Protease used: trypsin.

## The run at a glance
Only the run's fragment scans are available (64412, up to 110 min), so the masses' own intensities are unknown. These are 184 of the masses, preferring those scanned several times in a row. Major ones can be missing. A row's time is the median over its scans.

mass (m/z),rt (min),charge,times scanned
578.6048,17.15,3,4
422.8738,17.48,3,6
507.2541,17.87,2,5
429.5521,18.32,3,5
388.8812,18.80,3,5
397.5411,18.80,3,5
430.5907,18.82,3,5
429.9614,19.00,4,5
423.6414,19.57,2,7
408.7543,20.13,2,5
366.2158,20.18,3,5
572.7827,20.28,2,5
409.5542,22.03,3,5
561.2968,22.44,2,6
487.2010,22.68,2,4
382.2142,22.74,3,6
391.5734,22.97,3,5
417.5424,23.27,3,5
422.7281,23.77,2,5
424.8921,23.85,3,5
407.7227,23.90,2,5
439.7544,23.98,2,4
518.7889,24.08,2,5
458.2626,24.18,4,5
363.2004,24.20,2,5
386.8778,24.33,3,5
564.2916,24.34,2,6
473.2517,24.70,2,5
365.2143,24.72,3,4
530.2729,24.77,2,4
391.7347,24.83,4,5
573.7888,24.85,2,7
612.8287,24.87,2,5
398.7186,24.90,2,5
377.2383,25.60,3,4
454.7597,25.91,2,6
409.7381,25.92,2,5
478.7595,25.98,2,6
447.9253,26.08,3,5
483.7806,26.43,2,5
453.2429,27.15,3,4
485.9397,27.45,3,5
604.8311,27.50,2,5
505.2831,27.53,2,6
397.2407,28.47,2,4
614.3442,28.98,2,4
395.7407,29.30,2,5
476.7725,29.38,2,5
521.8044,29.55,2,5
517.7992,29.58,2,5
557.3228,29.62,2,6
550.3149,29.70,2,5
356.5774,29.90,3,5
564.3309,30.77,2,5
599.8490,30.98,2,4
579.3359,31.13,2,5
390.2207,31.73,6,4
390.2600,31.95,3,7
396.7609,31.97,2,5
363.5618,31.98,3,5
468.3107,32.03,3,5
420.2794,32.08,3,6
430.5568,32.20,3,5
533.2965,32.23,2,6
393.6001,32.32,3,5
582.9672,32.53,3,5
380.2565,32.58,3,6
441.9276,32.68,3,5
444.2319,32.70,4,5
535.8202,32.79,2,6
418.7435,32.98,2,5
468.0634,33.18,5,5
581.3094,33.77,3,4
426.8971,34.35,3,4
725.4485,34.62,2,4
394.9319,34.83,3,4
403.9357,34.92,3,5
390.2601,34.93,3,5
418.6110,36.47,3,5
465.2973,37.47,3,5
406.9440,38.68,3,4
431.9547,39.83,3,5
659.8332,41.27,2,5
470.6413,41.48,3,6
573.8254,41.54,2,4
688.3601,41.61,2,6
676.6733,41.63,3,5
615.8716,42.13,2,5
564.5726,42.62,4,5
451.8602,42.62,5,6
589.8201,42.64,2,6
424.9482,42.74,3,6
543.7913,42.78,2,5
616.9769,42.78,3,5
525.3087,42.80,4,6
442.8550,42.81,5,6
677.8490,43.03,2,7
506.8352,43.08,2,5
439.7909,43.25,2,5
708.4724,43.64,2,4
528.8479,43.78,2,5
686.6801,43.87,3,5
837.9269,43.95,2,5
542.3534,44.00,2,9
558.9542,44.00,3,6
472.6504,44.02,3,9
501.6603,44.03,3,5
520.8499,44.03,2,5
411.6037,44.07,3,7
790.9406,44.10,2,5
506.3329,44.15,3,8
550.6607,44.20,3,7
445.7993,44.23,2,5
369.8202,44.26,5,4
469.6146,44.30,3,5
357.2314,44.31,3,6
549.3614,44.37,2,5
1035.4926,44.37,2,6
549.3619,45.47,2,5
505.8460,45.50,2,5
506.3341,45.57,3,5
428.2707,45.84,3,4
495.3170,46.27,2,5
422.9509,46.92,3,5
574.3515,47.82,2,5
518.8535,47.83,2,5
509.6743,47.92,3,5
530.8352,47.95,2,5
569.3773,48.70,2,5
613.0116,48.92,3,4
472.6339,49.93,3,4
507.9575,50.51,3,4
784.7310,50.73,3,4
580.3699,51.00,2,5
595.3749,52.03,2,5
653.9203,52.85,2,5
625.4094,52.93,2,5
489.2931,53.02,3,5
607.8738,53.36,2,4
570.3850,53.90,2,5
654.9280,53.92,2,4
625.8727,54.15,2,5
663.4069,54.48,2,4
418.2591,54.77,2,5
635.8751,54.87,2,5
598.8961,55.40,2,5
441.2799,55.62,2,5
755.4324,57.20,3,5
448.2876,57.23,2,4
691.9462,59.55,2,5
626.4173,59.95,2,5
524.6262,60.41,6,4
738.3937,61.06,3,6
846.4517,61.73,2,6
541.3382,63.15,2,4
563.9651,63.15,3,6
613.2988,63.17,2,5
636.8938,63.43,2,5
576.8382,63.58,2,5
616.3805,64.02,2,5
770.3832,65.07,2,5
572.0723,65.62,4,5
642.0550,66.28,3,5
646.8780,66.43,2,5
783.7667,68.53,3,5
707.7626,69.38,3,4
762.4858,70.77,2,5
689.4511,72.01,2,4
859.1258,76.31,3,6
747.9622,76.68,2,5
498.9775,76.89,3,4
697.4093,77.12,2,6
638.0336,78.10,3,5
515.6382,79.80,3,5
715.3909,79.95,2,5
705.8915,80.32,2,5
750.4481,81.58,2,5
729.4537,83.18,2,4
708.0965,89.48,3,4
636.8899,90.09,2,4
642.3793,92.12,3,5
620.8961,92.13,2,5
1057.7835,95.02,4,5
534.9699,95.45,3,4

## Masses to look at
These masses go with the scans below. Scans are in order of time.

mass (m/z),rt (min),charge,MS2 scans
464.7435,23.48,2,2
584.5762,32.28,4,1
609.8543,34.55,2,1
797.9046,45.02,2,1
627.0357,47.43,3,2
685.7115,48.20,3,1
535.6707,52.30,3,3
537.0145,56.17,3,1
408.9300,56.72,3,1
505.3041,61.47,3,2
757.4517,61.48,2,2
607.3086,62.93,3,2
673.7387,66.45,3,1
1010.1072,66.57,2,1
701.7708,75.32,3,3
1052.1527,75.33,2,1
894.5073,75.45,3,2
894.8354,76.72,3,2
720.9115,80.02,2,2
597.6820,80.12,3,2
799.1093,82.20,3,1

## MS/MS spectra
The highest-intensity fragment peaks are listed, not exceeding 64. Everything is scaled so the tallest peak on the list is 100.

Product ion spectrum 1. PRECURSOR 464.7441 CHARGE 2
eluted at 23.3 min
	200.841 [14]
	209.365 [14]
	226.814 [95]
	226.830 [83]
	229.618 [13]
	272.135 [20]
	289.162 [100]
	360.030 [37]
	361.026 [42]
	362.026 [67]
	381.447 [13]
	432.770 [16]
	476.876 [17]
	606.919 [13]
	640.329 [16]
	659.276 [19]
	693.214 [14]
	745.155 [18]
Best match: not identified

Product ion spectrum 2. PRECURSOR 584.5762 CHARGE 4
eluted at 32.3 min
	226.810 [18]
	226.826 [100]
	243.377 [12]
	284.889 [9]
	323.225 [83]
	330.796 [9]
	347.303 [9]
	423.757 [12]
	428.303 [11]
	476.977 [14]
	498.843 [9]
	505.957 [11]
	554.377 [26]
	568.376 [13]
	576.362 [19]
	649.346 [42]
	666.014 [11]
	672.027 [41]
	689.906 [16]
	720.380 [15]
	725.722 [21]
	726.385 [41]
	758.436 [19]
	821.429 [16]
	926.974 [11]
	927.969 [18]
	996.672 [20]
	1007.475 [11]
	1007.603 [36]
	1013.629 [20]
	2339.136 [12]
Best match: unassigned

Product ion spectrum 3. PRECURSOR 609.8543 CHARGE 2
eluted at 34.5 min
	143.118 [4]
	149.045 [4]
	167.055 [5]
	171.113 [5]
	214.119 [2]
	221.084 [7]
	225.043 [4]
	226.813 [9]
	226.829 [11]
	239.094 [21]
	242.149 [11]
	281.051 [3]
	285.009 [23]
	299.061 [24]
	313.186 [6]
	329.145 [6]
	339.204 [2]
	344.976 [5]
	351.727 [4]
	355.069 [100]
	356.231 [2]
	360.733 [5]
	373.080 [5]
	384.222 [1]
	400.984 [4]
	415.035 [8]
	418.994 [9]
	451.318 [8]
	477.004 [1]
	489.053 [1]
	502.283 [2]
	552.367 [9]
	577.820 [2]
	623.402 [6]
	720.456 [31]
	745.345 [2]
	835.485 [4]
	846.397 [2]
Best match: AVAAADPATK(tmtpro) [99%]
Fragment matches: 143.118 a2; 171.113 b2; 214.119 internal AAA; 242.149 b3; 313.186 b4; 329.145 internal AAAD; 356.231 a5; 384.222 b5; 451.318 y1; 552.367 y2; 623.402 y3; 720.456 y4; 835.485 y5

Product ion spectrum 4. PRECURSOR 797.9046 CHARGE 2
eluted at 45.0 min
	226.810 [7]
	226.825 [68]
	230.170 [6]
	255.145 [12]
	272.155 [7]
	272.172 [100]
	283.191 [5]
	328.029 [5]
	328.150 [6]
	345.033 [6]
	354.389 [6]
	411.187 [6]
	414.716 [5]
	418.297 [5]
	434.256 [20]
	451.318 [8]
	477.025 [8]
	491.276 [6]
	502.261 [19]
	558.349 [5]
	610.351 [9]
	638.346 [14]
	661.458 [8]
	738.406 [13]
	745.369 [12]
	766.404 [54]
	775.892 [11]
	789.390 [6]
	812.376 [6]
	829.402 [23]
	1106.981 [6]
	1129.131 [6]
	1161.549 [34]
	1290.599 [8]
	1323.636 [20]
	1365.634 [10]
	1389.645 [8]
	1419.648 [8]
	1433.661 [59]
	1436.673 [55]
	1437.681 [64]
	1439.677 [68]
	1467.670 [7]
Best match: (tmtpro)-EGFQPTETQ(deam)PR [99%]
Fragment matches: 255.145 y2-NH3; 272.172 y2; 328.150 internal PTE; 434.256 b1; 491.276 b2; 502.261 y4; 610.351 a3; 638.346 b3; 738.406 a4; 766.404 b4; 789.390 precursor-NH3 2+; 812.376 y7-NH3; 829.402 y7; 1161.549 y10; 1323.636 b9

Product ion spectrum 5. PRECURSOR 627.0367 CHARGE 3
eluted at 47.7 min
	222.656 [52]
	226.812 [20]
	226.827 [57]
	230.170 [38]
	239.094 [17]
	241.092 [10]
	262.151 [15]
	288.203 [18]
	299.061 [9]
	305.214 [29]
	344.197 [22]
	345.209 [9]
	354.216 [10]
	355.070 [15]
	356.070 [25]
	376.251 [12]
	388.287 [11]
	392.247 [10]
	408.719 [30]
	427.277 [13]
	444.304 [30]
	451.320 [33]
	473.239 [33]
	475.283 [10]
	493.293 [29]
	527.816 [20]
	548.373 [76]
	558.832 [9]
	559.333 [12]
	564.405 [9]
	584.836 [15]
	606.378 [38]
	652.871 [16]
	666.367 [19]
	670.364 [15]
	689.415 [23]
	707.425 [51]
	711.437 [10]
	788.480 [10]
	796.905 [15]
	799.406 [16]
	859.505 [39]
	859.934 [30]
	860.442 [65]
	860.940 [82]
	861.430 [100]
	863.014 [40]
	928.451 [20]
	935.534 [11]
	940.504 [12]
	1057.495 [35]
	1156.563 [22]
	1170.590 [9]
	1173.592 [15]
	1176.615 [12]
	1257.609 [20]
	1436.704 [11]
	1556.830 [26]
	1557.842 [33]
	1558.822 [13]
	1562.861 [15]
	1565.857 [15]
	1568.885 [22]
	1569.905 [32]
Best match: (tmtpro)-AMK(tmtpro)DNYPK(tmtpro) [90%]
Fragment matches: 305.214 cleaved tag; 376.251 b1; 451.320 y1; 527.816 b4 2+; 548.373 y2; 584.836 b5 2+; 666.367 b6 2+; 711.437 y3; 940.504 y5
Further peaks fit a co-eluting peptide: (tmtpro)-STLTVEEEQDRLR [z=3] - 288.203 y2; 444.304 y3; 493.293 b2; 559.333 y4; 606.378 b3; 707.425 b4; 935.534 b6; 1173.592 y9; 1436.704 b10

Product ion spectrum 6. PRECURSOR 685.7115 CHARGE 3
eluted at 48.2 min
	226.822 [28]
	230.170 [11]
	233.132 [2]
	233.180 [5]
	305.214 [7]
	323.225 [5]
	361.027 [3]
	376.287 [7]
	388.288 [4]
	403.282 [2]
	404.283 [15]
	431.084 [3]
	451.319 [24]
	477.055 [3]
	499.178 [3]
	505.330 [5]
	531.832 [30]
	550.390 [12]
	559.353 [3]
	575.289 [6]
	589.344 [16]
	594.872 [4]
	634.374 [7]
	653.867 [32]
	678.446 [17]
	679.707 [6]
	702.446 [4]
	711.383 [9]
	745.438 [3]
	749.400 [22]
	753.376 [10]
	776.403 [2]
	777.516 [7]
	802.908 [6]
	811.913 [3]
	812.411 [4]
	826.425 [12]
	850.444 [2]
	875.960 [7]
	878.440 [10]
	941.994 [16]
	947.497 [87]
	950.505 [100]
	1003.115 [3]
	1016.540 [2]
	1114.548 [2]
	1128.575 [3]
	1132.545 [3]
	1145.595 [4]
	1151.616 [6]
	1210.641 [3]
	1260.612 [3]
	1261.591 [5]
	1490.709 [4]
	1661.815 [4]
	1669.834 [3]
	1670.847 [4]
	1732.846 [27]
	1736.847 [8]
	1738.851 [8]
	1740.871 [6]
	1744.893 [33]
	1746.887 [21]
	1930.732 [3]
Best match: (tmtpro)-VTEDEDREVGAVK(tmtpro) [99%]
Fragment matches: 305.214 cleaved tag; 376.287 a1; 404.283 b1; 451.319 y1; 505.330 b2; 531.832 y7 2+; 550.390 y2; 575.289 b7 2+; 589.344 y8 2+; 634.374 b3; 653.867 y9 2+; 678.446 y4; 679.707 precursor-H2O 3+; 711.383 y10 2+; 749.400 b4; 753.376 b11 2+; 777.516 y5; 802.908 b12 2+; 826.425 y12 2+; 850.444 a5; 878.440 b5; 1132.545 b7-NH3; 1260.612 b8-H2O; 1261.591 b8-NH3

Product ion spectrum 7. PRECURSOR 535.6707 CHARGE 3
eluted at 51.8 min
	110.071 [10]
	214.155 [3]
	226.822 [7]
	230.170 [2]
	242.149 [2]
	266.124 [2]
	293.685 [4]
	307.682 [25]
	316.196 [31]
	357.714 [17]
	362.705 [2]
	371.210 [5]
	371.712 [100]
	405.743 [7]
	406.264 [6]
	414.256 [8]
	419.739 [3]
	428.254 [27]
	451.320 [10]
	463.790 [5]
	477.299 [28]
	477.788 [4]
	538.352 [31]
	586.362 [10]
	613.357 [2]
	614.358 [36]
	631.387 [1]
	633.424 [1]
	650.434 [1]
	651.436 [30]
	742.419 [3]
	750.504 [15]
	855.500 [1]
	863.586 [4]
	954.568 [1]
Best match: (tmtpro)-TAHQLVLSK(tmtpro) [99%]
Fragment matches: 110.071 immonium H; 214.155 internal QL-CO; 242.149 internal QL; 266.124 internal HQ; 307.682 b3 2+; 362.705 b4-H2O 2+; 371.712 b4 2+; 406.264 b1; 419.739 b5-NH3 2+; 428.254 b5 2+; 451.320 y1; 477.299 b2; 477.788 b6 2+; 538.352 y2; 586.362 a3; 614.358 b3; 633.424 y3-H2O; 651.436 y3; 742.419 b4; 750.504 y4; 855.500 b5; 863.586 y5; 954.568 b6

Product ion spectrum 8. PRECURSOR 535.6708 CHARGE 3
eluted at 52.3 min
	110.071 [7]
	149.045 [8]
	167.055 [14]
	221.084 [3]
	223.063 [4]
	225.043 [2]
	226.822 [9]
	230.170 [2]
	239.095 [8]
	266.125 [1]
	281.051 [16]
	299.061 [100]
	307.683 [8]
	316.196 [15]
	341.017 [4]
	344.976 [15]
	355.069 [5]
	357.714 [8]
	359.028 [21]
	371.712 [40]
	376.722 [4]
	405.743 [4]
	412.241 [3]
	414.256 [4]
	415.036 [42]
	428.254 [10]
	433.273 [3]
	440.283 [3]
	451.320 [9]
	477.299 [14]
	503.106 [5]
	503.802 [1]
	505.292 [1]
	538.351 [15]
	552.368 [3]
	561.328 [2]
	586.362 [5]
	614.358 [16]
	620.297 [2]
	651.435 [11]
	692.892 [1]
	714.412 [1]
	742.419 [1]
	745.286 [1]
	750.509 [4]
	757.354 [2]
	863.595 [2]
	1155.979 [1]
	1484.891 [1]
Same precursor as scan 7. Recurring here: that scan's b4, b4 2+, b5 2+, y1, y2, y3, y4 and y5.
Best match: (tmtpro)-TAHQLVLSK(tmtpro) [99%]
Fragment matches: 110.071 immonium H; 307.683 b3 2+; 371.712 b4 2+; 428.254 b5 2+; 451.320 y1; 477.299 b2; 538.351 y2; 586.362 a3; 614.358 b3; 651.435 y3; 742.419 b4; 750.509 y4; 863.595 y5

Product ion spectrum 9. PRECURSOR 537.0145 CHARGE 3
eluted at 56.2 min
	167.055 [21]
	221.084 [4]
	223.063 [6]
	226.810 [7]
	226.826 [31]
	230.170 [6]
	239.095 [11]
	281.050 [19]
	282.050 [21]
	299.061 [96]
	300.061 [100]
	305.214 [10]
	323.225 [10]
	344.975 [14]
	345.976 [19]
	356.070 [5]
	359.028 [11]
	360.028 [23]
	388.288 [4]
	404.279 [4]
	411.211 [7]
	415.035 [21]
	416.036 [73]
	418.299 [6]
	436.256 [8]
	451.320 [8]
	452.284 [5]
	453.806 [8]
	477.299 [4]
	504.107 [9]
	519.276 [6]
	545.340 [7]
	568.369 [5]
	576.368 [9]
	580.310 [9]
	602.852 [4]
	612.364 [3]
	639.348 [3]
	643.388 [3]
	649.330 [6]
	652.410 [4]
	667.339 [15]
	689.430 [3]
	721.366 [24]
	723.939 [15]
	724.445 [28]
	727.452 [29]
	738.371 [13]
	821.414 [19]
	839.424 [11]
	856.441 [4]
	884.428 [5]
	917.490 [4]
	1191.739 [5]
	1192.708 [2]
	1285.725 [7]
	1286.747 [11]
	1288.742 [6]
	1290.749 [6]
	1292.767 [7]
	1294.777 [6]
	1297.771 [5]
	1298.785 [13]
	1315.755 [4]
Best match: unknown

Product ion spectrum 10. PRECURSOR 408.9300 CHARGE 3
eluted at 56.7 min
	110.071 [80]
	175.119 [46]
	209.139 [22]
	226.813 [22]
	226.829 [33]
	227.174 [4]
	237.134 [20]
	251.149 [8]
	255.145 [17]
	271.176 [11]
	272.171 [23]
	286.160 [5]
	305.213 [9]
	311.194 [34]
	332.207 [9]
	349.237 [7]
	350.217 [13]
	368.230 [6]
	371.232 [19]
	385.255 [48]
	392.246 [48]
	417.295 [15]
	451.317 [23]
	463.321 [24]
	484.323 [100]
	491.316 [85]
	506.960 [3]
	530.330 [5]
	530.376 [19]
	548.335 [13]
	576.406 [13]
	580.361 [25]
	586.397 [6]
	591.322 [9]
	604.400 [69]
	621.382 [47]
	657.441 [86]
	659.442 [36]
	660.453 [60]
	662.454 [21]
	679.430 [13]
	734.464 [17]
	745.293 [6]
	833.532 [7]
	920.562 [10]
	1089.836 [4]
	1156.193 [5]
Best match: (tmtpro)-SVLHVLPR [99%]
Fragment matches: 110.071 immonium H; 175.119 y1; 209.139 internal HV-CO; 237.134 internal HV; 251.149 internal LH; 255.145 y2-NH3; 272.171 y2; 305.213 cleaved tag; 311.194 y5 2+; 350.217 internal VLH; 368.230 y3-NH3; 371.232 b4 2+; 385.255 y3; 392.246 b1; 463.321 a2; 484.323 y4; 491.316 b2; 576.406 a3; 604.400 b3; 621.382 y5; 734.464 y6; 833.532 y7

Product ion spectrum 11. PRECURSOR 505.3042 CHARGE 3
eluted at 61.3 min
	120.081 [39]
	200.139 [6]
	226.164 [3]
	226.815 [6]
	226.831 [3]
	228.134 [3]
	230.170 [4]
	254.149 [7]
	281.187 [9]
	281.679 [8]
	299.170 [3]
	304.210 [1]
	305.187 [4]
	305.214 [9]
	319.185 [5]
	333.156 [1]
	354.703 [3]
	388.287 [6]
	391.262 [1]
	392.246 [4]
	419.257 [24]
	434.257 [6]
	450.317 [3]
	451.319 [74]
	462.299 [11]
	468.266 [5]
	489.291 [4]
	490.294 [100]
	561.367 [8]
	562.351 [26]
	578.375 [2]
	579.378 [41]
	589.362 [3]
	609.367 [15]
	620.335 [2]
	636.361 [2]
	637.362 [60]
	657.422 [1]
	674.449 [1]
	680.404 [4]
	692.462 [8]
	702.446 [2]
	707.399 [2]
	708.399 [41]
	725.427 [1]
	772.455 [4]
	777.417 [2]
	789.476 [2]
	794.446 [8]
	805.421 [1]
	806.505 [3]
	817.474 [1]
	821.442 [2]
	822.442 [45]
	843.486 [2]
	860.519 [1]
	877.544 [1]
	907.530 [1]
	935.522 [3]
Best match: (tmtpro)-NAFANLQK(tmtpro) [99%]
Fragment matches: 120.081 immonium F; 200.139 internal NL-CO; 226.164 y1 2+; 228.134 internal NL; 281.679 y2-NH3 2+; 299.170 internal ANL; 305.214 cleaved tag; 333.156 internal FAN; 391.262 a1; 419.257 b1; 451.319 y1; 462.299 a2; 490.294 b2; 561.367 y2-H2O; 562.351 y2-NH3; 579.378 y2; 609.367 a3; 620.335 b3-NH3; 637.362 b3; 674.449 y3-H2O; 680.404 a4; 692.462 y3; 708.399 b4; 789.476 y4-NH3; 794.446 a5; 805.421 b5-NH3; 806.505 y4; 822.442 b5; 860.519 y5-NH3; 877.544 y5; 907.530 a6; 935.522 b6

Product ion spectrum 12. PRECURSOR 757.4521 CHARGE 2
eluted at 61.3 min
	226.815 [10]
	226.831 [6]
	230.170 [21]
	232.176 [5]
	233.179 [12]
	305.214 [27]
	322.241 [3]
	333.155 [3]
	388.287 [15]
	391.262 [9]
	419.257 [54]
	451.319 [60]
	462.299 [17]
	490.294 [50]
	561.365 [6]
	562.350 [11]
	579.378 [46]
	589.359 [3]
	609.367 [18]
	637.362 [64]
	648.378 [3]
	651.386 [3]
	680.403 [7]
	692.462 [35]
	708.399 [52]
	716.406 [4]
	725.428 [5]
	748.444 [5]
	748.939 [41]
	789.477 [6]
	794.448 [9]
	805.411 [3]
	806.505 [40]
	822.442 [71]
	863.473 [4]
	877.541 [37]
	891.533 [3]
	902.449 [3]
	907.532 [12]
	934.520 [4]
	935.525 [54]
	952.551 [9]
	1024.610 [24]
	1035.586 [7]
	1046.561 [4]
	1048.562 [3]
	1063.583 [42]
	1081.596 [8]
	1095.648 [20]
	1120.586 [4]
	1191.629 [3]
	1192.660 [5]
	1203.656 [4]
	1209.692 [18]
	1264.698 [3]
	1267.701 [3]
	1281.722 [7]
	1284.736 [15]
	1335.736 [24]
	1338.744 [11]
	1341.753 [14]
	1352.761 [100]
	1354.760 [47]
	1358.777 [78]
Same neutral mass as scan 11, in a different charge state and at about the same time. Shared peaks include that scan's b4, b5, b6, y1, y2, y3, y4 and y5.
Best match: (tmtpro)-NAFANLQK(tmtpro) [99%]
Fragment matches: 305.214 cleaved tag; 333.155 internal FAN; 391.262 a1; 419.257 b1; 451.319 y1; 462.299 a2; 490.294 b2; 561.365 y2-H2O; 562.350 y2-NH3; 579.378 y2; 609.367 a3; 637.362 b3; 680.403 a4; 692.462 y3; 708.399 b4; 748.444 precursor-H2O 2+; 748.939 precursor-NH3 2+; 789.477 y4-NH3; 794.448 a5; 805.411 b5-NH3; 806.505 y4; 822.442 b5; 877.541 y5; 907.532 a6; 935.525 b6; 1024.610 y6; 1035.586 a7; 1046.561 b7-NH3; 1063.583 b7; 1095.648 y7

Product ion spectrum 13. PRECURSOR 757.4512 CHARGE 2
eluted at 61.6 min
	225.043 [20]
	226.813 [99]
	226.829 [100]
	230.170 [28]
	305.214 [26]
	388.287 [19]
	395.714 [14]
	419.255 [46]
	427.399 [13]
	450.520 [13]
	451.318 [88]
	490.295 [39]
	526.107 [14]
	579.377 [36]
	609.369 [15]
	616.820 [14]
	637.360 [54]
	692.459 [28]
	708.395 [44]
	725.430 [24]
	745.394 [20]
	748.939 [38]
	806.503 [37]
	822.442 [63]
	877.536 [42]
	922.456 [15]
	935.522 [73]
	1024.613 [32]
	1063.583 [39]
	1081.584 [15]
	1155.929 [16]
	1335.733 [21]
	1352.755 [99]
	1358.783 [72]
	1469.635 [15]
Same precursor as scan 12 and at about the same time. The peaks in common include that scan's b6, b7, y1, y2, y3, y4, y5 and y6.
Best match: (tmtpro)-NAFANLQK(tmtpro) [99%]
Fragment matches: 305.214 cleaved tag; 419.255 b1; 451.318 y1; 490.295 b2; 579.377 y2; 609.369 a3; 637.360 b3; 692.459 y3; 708.395 b4; 748.939 precursor-NH3 2+; 806.503 y4; 822.442 b5; 877.536 y5; 935.522 b6; 1024.613 y6; 1063.583 b7

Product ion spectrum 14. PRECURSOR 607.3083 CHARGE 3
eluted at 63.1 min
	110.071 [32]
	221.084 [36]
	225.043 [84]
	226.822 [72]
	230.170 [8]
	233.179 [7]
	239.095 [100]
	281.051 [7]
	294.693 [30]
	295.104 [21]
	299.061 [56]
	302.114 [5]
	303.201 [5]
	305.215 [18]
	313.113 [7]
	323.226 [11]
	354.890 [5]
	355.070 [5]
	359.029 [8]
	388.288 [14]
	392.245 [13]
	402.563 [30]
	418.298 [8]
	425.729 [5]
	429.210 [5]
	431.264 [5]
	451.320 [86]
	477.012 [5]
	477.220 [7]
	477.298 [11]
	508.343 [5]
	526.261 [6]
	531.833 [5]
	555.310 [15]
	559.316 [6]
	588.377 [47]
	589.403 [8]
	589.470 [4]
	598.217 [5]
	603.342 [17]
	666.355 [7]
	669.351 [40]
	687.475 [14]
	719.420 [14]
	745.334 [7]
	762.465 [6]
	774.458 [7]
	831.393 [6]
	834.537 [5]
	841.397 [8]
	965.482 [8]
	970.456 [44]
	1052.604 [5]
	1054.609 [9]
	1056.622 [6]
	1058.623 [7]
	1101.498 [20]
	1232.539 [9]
Best match: (tmtpro)-SYNWDMMHK(tmtpro) [99%]
Fragment matches: 110.071 immonium H; 294.693 y2 2+; 305.215 cleaved tag; 392.245 b1; 425.729 y4 2+; 451.320 y1; 555.310 b2; 588.377 y2; 669.351 b3; 719.420 y3; 965.482 y5; 970.456 b5; 1101.498 b6; 1232.539 b7

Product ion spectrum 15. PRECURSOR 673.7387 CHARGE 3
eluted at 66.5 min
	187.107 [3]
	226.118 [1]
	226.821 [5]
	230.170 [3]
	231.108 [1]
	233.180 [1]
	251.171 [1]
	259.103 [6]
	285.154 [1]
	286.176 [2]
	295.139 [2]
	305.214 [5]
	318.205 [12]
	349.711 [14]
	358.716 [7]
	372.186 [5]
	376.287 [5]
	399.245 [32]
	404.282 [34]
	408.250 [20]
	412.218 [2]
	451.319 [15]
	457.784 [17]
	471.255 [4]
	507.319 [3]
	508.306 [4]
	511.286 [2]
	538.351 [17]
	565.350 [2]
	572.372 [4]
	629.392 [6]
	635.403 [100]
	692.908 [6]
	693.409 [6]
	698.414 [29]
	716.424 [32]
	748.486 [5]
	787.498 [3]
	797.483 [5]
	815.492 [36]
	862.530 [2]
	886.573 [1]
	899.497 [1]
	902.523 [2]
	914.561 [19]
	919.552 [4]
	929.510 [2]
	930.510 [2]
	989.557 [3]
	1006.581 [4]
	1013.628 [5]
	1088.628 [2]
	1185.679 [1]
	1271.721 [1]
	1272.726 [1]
Best match: (tmtpro)-VPAGSVVVSGNLPSK(tmtpro) [99%]
Fragment matches: 187.107 internal SV; 226.118 internal PAG; 259.103 internal SGN; 285.154 internal GNL; 286.176 internal SVV; 305.214 cleaved tag; 318.205 y3 2+; 372.186 internal SGNL; 376.287 a1; 404.282 b1; 412.218 internal NLPS; 451.319 y1; 511.286 internal PAGSVV; 538.351 y2; 572.372 b3; 629.392 b4; 635.403 y3; 698.414 b5-H2O; 716.424 b5; 748.486 y4; 787.498 a6; 797.483 b6-H2O; 815.492 b6; 862.530 y5; 902.523 y6-NH3; 914.561 b7; 919.552 y6; 989.557 y7-NH3; 1006.581 y7; 1013.628 b8; 1088.628 y8-NH3; 1271.721 b11; 1272.726 b11 isotope

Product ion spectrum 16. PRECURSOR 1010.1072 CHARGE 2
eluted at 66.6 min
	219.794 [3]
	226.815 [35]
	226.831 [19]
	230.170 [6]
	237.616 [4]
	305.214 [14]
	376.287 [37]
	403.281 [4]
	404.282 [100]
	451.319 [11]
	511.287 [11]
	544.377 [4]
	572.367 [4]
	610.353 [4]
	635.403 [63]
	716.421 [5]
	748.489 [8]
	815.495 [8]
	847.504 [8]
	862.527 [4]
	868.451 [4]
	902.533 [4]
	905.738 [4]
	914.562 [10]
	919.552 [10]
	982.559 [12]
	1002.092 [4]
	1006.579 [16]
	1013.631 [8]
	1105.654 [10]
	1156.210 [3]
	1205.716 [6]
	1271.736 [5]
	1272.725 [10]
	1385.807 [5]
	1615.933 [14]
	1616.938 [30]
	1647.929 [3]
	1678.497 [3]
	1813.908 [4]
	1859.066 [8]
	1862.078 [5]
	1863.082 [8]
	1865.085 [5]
The same neutral mass as scan 15, at another charge and at about the same time. The peaks in common include that scan's b8, b11, y1, y3, y4, y5, y6 and y7.
Best match: (tmtpro)-VPAGSVVVSGNLPSK(tmtpro) [99%]
Fragment matches: 305.214 cleaved tag; 376.287 a1; 404.282 b1; 451.319 y1; 511.287 internal PAGSVV; 544.377 a3; 572.367 b3; 635.403 y3; 716.421 b5; 748.489 y4; 815.495 b6; 862.527 y5; 902.533 y6-NH3; 914.562 b7; 919.552 y6; 1006.579 y7; 1013.631 b8; 1105.654 y8; 1271.736 b11; 1615.933 y14

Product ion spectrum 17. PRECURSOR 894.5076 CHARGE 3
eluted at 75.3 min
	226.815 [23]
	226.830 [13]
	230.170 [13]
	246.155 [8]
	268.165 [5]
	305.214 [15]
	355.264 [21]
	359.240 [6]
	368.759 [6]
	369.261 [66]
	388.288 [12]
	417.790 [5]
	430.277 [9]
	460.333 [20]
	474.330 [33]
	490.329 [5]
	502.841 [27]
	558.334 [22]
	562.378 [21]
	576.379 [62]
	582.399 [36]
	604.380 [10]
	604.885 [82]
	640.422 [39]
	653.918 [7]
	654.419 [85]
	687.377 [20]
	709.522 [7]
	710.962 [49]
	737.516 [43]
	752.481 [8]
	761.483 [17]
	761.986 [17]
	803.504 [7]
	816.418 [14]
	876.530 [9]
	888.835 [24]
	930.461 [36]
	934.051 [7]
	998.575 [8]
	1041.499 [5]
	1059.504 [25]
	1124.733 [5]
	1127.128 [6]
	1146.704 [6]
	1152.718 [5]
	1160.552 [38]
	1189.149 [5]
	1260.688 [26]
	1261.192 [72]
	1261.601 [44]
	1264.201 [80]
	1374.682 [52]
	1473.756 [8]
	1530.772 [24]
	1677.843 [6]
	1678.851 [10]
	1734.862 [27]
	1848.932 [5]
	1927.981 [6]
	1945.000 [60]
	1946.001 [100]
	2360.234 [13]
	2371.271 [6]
Best match: (tmtpro)-K(tmtpro)PIGFGVLTTENEEQALAR [99%]
Fragment matches: 246.155 y2; 268.165 internal PIG; 305.214 cleaved tag; 359.240 y3; 369.261 b1 2+; 417.790 b2 2+; 430.277 y4; 474.330 b3 2+; 502.841 b4 2+; 558.334 y5; 576.379 b5 2+; 604.885 b6 2+; 654.419 b7 2+; 687.377 y6; 709.522 a1; 710.962 b8 2+; 737.516 b1; 752.481 b9-H2O 2+; 761.483 b9 2+; 761.986 b9 2+ isotope; 816.418 y7; 876.530 b11 2+; 888.835 precursor-NH3 3+; 930.461 y8; 1041.499 y9-H2O; 1059.504 y9; 1160.552 y10; 1261.601 y11; 1374.682 y12; 1473.756 y13; 1530.772 y14; 1677.843 y15; 1678.851 y15 isotope; 1734.862 y16; 1927.981 y18-NH3; 1945.000 y18; 1946.001 y18 isotope

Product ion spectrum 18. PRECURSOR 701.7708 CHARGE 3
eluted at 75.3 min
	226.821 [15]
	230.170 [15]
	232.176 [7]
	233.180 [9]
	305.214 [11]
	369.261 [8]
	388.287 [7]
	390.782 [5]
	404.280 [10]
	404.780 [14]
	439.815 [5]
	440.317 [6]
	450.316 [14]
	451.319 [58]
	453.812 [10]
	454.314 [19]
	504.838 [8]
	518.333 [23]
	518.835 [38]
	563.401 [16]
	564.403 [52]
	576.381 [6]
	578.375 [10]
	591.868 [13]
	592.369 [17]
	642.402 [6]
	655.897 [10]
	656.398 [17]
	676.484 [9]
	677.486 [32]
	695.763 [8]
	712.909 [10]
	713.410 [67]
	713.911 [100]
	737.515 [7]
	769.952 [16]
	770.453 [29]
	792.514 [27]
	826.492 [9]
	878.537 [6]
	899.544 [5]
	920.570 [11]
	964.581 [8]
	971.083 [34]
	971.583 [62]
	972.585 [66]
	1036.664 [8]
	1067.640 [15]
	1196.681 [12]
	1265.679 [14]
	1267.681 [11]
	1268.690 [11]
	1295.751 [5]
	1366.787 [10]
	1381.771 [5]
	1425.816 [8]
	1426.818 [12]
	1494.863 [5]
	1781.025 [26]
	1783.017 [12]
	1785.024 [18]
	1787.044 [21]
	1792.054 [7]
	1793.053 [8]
Best match: (tmtpro)-K(tmtpro)AVEFQDILK(tmtpro) [99%]
Fragment matches: 305.214 cleaved tag; 369.261 b1 2+; 404.780 b2 2+; 451.319 y1; 454.314 b3 2+; 518.835 b4 2+; 564.403 y2; 592.369 b5 2+; 656.398 b6 2+; 677.486 y3; 695.763 precursor-H2O 3+; 713.911 b7 2+; 737.515 b1; 770.453 b8 2+; 792.514 y4; 920.570 y5; 1036.664 b4; 1067.640 y6; 1196.681 y7; 1295.751 y8; 1366.787 y9; 1426.818 b7

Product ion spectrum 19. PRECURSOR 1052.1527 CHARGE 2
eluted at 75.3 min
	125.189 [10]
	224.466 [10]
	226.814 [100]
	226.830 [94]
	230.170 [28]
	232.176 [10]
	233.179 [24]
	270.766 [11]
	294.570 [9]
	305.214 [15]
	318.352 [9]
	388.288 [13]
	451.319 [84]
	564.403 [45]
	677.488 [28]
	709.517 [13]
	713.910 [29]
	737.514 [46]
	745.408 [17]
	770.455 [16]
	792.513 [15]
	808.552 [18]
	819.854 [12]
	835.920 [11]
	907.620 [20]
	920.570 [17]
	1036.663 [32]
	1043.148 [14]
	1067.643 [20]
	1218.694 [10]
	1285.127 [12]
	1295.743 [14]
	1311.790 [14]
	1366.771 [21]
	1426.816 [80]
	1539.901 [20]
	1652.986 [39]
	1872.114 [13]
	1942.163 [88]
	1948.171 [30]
Same neutral mass as scan 18, at another charge and at about the same time. Shared peaks include that scan's b8 2+, y1, y2, y3, y4, y5, y6 and y8.
Best match: (tmtpro)-K(tmtpro)AVEFQDILK(tmtpro) [99%]
Fragment matches: 305.214 cleaved tag; 451.319 y1; 564.403 y2; 677.488 y3; 709.517 a1; 713.910 b7 2+; 737.514 b1; 770.455 b8 2+; 792.513 y4; 808.552 b2; 907.620 b3; 920.570 y5; 1036.663 b4; 1043.148 precursor-H2O 2+; 1067.643 y6; 1295.743 y8; 1311.790 b6; 1426.816 b7; 1539.901 b8; 1652.986 b9

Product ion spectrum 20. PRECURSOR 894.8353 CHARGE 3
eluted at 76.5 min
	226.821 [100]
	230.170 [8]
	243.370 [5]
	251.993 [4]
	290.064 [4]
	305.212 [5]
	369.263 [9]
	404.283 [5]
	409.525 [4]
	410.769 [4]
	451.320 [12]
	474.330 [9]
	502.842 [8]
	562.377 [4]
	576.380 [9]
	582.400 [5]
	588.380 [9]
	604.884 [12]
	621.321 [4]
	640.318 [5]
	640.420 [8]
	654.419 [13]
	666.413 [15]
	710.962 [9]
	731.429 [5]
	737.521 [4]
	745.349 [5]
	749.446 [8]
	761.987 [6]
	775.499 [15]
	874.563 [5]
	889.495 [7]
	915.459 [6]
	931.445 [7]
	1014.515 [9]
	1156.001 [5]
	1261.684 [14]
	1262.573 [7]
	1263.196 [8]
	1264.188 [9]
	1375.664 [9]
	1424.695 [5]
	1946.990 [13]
Best match: (tmtpro)-K(tmtpro)PIGFGVLTTEN(deam)EEQALAR [40%] / (tmtpro)-K(tmtpro)PIGFGVLTTENEEQ(deam)ALAR [40%]
Same sequence; the site is what is uncertain.
Fragment matches, taking the likeliest candidate: 305.212 cleaved tag; 369.263 b1 2+; 474.330 b3 2+; 502.842 b4 2+; 576.380 b5 2+; 604.884 b6 2+; 654.419 b7 2+; 710.962 b8 2+; 737.521 b1; 931.445 y8; 1262.573 y11; 1375.664 y12

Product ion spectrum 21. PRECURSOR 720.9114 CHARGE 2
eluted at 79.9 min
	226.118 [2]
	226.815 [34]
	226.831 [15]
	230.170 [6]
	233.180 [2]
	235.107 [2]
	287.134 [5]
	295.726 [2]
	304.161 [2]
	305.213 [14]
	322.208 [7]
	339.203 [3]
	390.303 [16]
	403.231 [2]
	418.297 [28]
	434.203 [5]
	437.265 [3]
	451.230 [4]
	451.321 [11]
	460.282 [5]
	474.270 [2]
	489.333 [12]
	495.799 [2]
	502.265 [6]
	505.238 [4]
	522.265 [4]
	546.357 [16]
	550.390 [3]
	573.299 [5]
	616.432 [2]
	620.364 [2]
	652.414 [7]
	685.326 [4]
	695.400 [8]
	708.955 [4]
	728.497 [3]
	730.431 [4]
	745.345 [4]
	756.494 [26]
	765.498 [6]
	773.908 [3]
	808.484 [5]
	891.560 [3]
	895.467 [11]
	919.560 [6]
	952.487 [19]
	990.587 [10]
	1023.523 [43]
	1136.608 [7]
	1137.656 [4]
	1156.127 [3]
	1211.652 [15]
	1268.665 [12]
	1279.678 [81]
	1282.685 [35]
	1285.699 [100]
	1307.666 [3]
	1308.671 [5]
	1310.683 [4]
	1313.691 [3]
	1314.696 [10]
Best match: (tmtpro)-IAGPLYAFER [99%]
Fragment matches: 226.118 internal AGP; 287.134 y2-NH3; 304.161 y2; 305.213 cleaved tag; 339.203 internal AGPL; 390.303 a1; 418.297 b1; 434.203 y3-NH3; 451.230 y3; 489.333 b2; 505.238 y4-NH3; 522.265 y4; 546.357 b3; 685.326 y5; 728.497 a5; 756.494 b5; 891.560 a6; 895.467 y7; 919.560 b6; 952.487 y8; 990.587 b7; 1023.523 y9; 1137.656 b8

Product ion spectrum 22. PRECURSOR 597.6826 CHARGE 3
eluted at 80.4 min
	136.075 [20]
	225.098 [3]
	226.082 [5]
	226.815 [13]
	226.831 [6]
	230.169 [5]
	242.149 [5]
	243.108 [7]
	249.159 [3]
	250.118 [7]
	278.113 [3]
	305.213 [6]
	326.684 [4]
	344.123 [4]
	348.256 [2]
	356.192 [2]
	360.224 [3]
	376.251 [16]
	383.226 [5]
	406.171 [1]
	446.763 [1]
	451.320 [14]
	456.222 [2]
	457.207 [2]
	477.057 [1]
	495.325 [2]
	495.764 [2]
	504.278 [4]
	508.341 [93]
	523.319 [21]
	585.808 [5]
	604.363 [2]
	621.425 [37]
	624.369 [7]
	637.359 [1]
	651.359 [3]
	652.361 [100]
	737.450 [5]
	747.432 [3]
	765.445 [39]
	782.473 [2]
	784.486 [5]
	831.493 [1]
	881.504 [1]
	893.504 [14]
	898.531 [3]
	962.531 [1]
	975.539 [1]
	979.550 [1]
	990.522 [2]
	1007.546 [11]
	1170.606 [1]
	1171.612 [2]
Best match: (tmtpro)-AFEIQNYIGK(tmtpro) [99%]
Fragment matches: 136.075 immonium Y; 242.149 internal IQ; 243.108 internal QN; 250.118 internal NY-CO; 278.113 internal NY; 305.213 cleaved tag; 348.256 a1; 356.192 internal IQN; 376.251 b1; 406.171 internal QNY; 451.320 y1; 495.325 a2; 508.341 y2; 523.319 b2; 621.425 y3; 624.369 a3; 652.361 b3; 737.450 a4; 747.432 b4-H2O; 765.445 b4; 784.486 y4; 881.504 y5-NH3; 893.504 b5; 898.531 y5; 979.550 a6; 990.522 b6-NH3; 1007.546 b6; 1170.606 b7; 1171.612 b7 isotope

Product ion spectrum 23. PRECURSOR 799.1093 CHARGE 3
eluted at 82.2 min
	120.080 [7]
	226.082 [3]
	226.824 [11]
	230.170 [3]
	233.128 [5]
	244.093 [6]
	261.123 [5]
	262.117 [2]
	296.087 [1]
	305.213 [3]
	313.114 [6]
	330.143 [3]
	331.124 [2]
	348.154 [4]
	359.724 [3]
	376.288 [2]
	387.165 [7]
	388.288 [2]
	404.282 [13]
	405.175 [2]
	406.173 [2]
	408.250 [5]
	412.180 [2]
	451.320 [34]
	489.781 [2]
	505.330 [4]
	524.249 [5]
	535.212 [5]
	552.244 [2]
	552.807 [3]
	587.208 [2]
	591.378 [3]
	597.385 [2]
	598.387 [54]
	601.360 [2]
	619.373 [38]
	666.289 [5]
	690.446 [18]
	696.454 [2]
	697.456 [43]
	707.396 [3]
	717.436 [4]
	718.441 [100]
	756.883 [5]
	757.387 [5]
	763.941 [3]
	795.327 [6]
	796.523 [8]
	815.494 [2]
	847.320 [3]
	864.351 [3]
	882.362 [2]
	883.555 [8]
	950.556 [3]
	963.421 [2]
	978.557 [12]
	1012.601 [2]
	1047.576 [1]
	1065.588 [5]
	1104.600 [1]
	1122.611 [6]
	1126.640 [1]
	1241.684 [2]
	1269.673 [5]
Best match: (tmtpro)-VTNVPYSGFNESVVFK(tmtpro) [99%]
Fragment matches: 120.080 immonium F; 226.082 internal NE-H2O; 233.128 internal PY-CO; 244.093 internal NE; 261.123 internal PY; 262.117 internal FN; 305.213 cleaved tag; 313.114 internal NES-H2O; 330.143 internal PYS-H2O; 331.124 internal NES; 348.154 internal PYS; 376.288 a1; 404.282 b1; 405.175 internal PYSG; 406.173 internal SGFN; 451.320 y1; 505.330 b2; 552.244 internal PYSGF; 591.378 a3; 598.387 y2; 601.360 b3-H2O; 619.373 b3; 666.289 internal PYSGFN; 690.446 a4; 697.456 y3; 718.441 b4; 796.523 y4; 815.494 b5; 883.555 y5; 950.556 a6; 978.557 b6; 1012.601 y6; 1047.576 b7-H2O; 1065.588 b7; 1104.600 b8-H2O; 1122.611 b8; 1126.640 y7; 1241.684 a9; 1269.673 b9

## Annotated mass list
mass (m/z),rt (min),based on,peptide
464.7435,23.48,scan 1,no label
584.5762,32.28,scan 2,no label
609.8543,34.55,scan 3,AVAAADPATK(tmtpro)
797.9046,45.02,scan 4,(tmtpro)-EGFQPTETQ(deam)PR
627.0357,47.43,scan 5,(tmtpro)-AMK(tmtpro)DNYPK(tmtpro)
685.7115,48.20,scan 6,(tmtpro)-VTEDEDREVGAVK(tmtpro)
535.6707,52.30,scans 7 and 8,(tmtpro)-TAHQLVLSK(tmtpro)
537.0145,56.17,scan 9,no label
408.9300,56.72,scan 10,(tmtpro)-SVLHVLPR
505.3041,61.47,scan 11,(tmtpro)-NAFANLQK(tmtpro)
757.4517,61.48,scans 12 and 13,(tmtpro)-NAFANLQK(tmtpro)
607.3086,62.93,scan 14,(tmtpro)-SYNWDMMHK(tmtpro)
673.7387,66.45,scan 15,(tmtpro)-VPAGSVVVSGNLPSK(tmtpro)
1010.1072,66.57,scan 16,(tmtpro)-VPAGSVVVSGNLPSK(tmtpro)
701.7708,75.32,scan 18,(tmtpro)-K(tmtpro)AVEFQDILK(tmtpro)
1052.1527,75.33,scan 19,(tmtpro)-K(tmtpro)AVEFQDILK(tmtpro)
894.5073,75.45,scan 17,(tmtpro)-K(tmtpro)PIGFGVLTTENEEQALAR
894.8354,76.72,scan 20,(tmtpro)-K(tmtpro)PIGFGVLTTEN(deam)EEQALAR (only a guess)
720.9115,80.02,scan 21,(tmtpro)-IAGPLYAFER
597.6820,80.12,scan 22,(tmtpro)-AFEIQNYIGK(tmtpro)
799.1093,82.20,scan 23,(tmtpro)-VTNVPYSGFNESVVFK(tmtpro)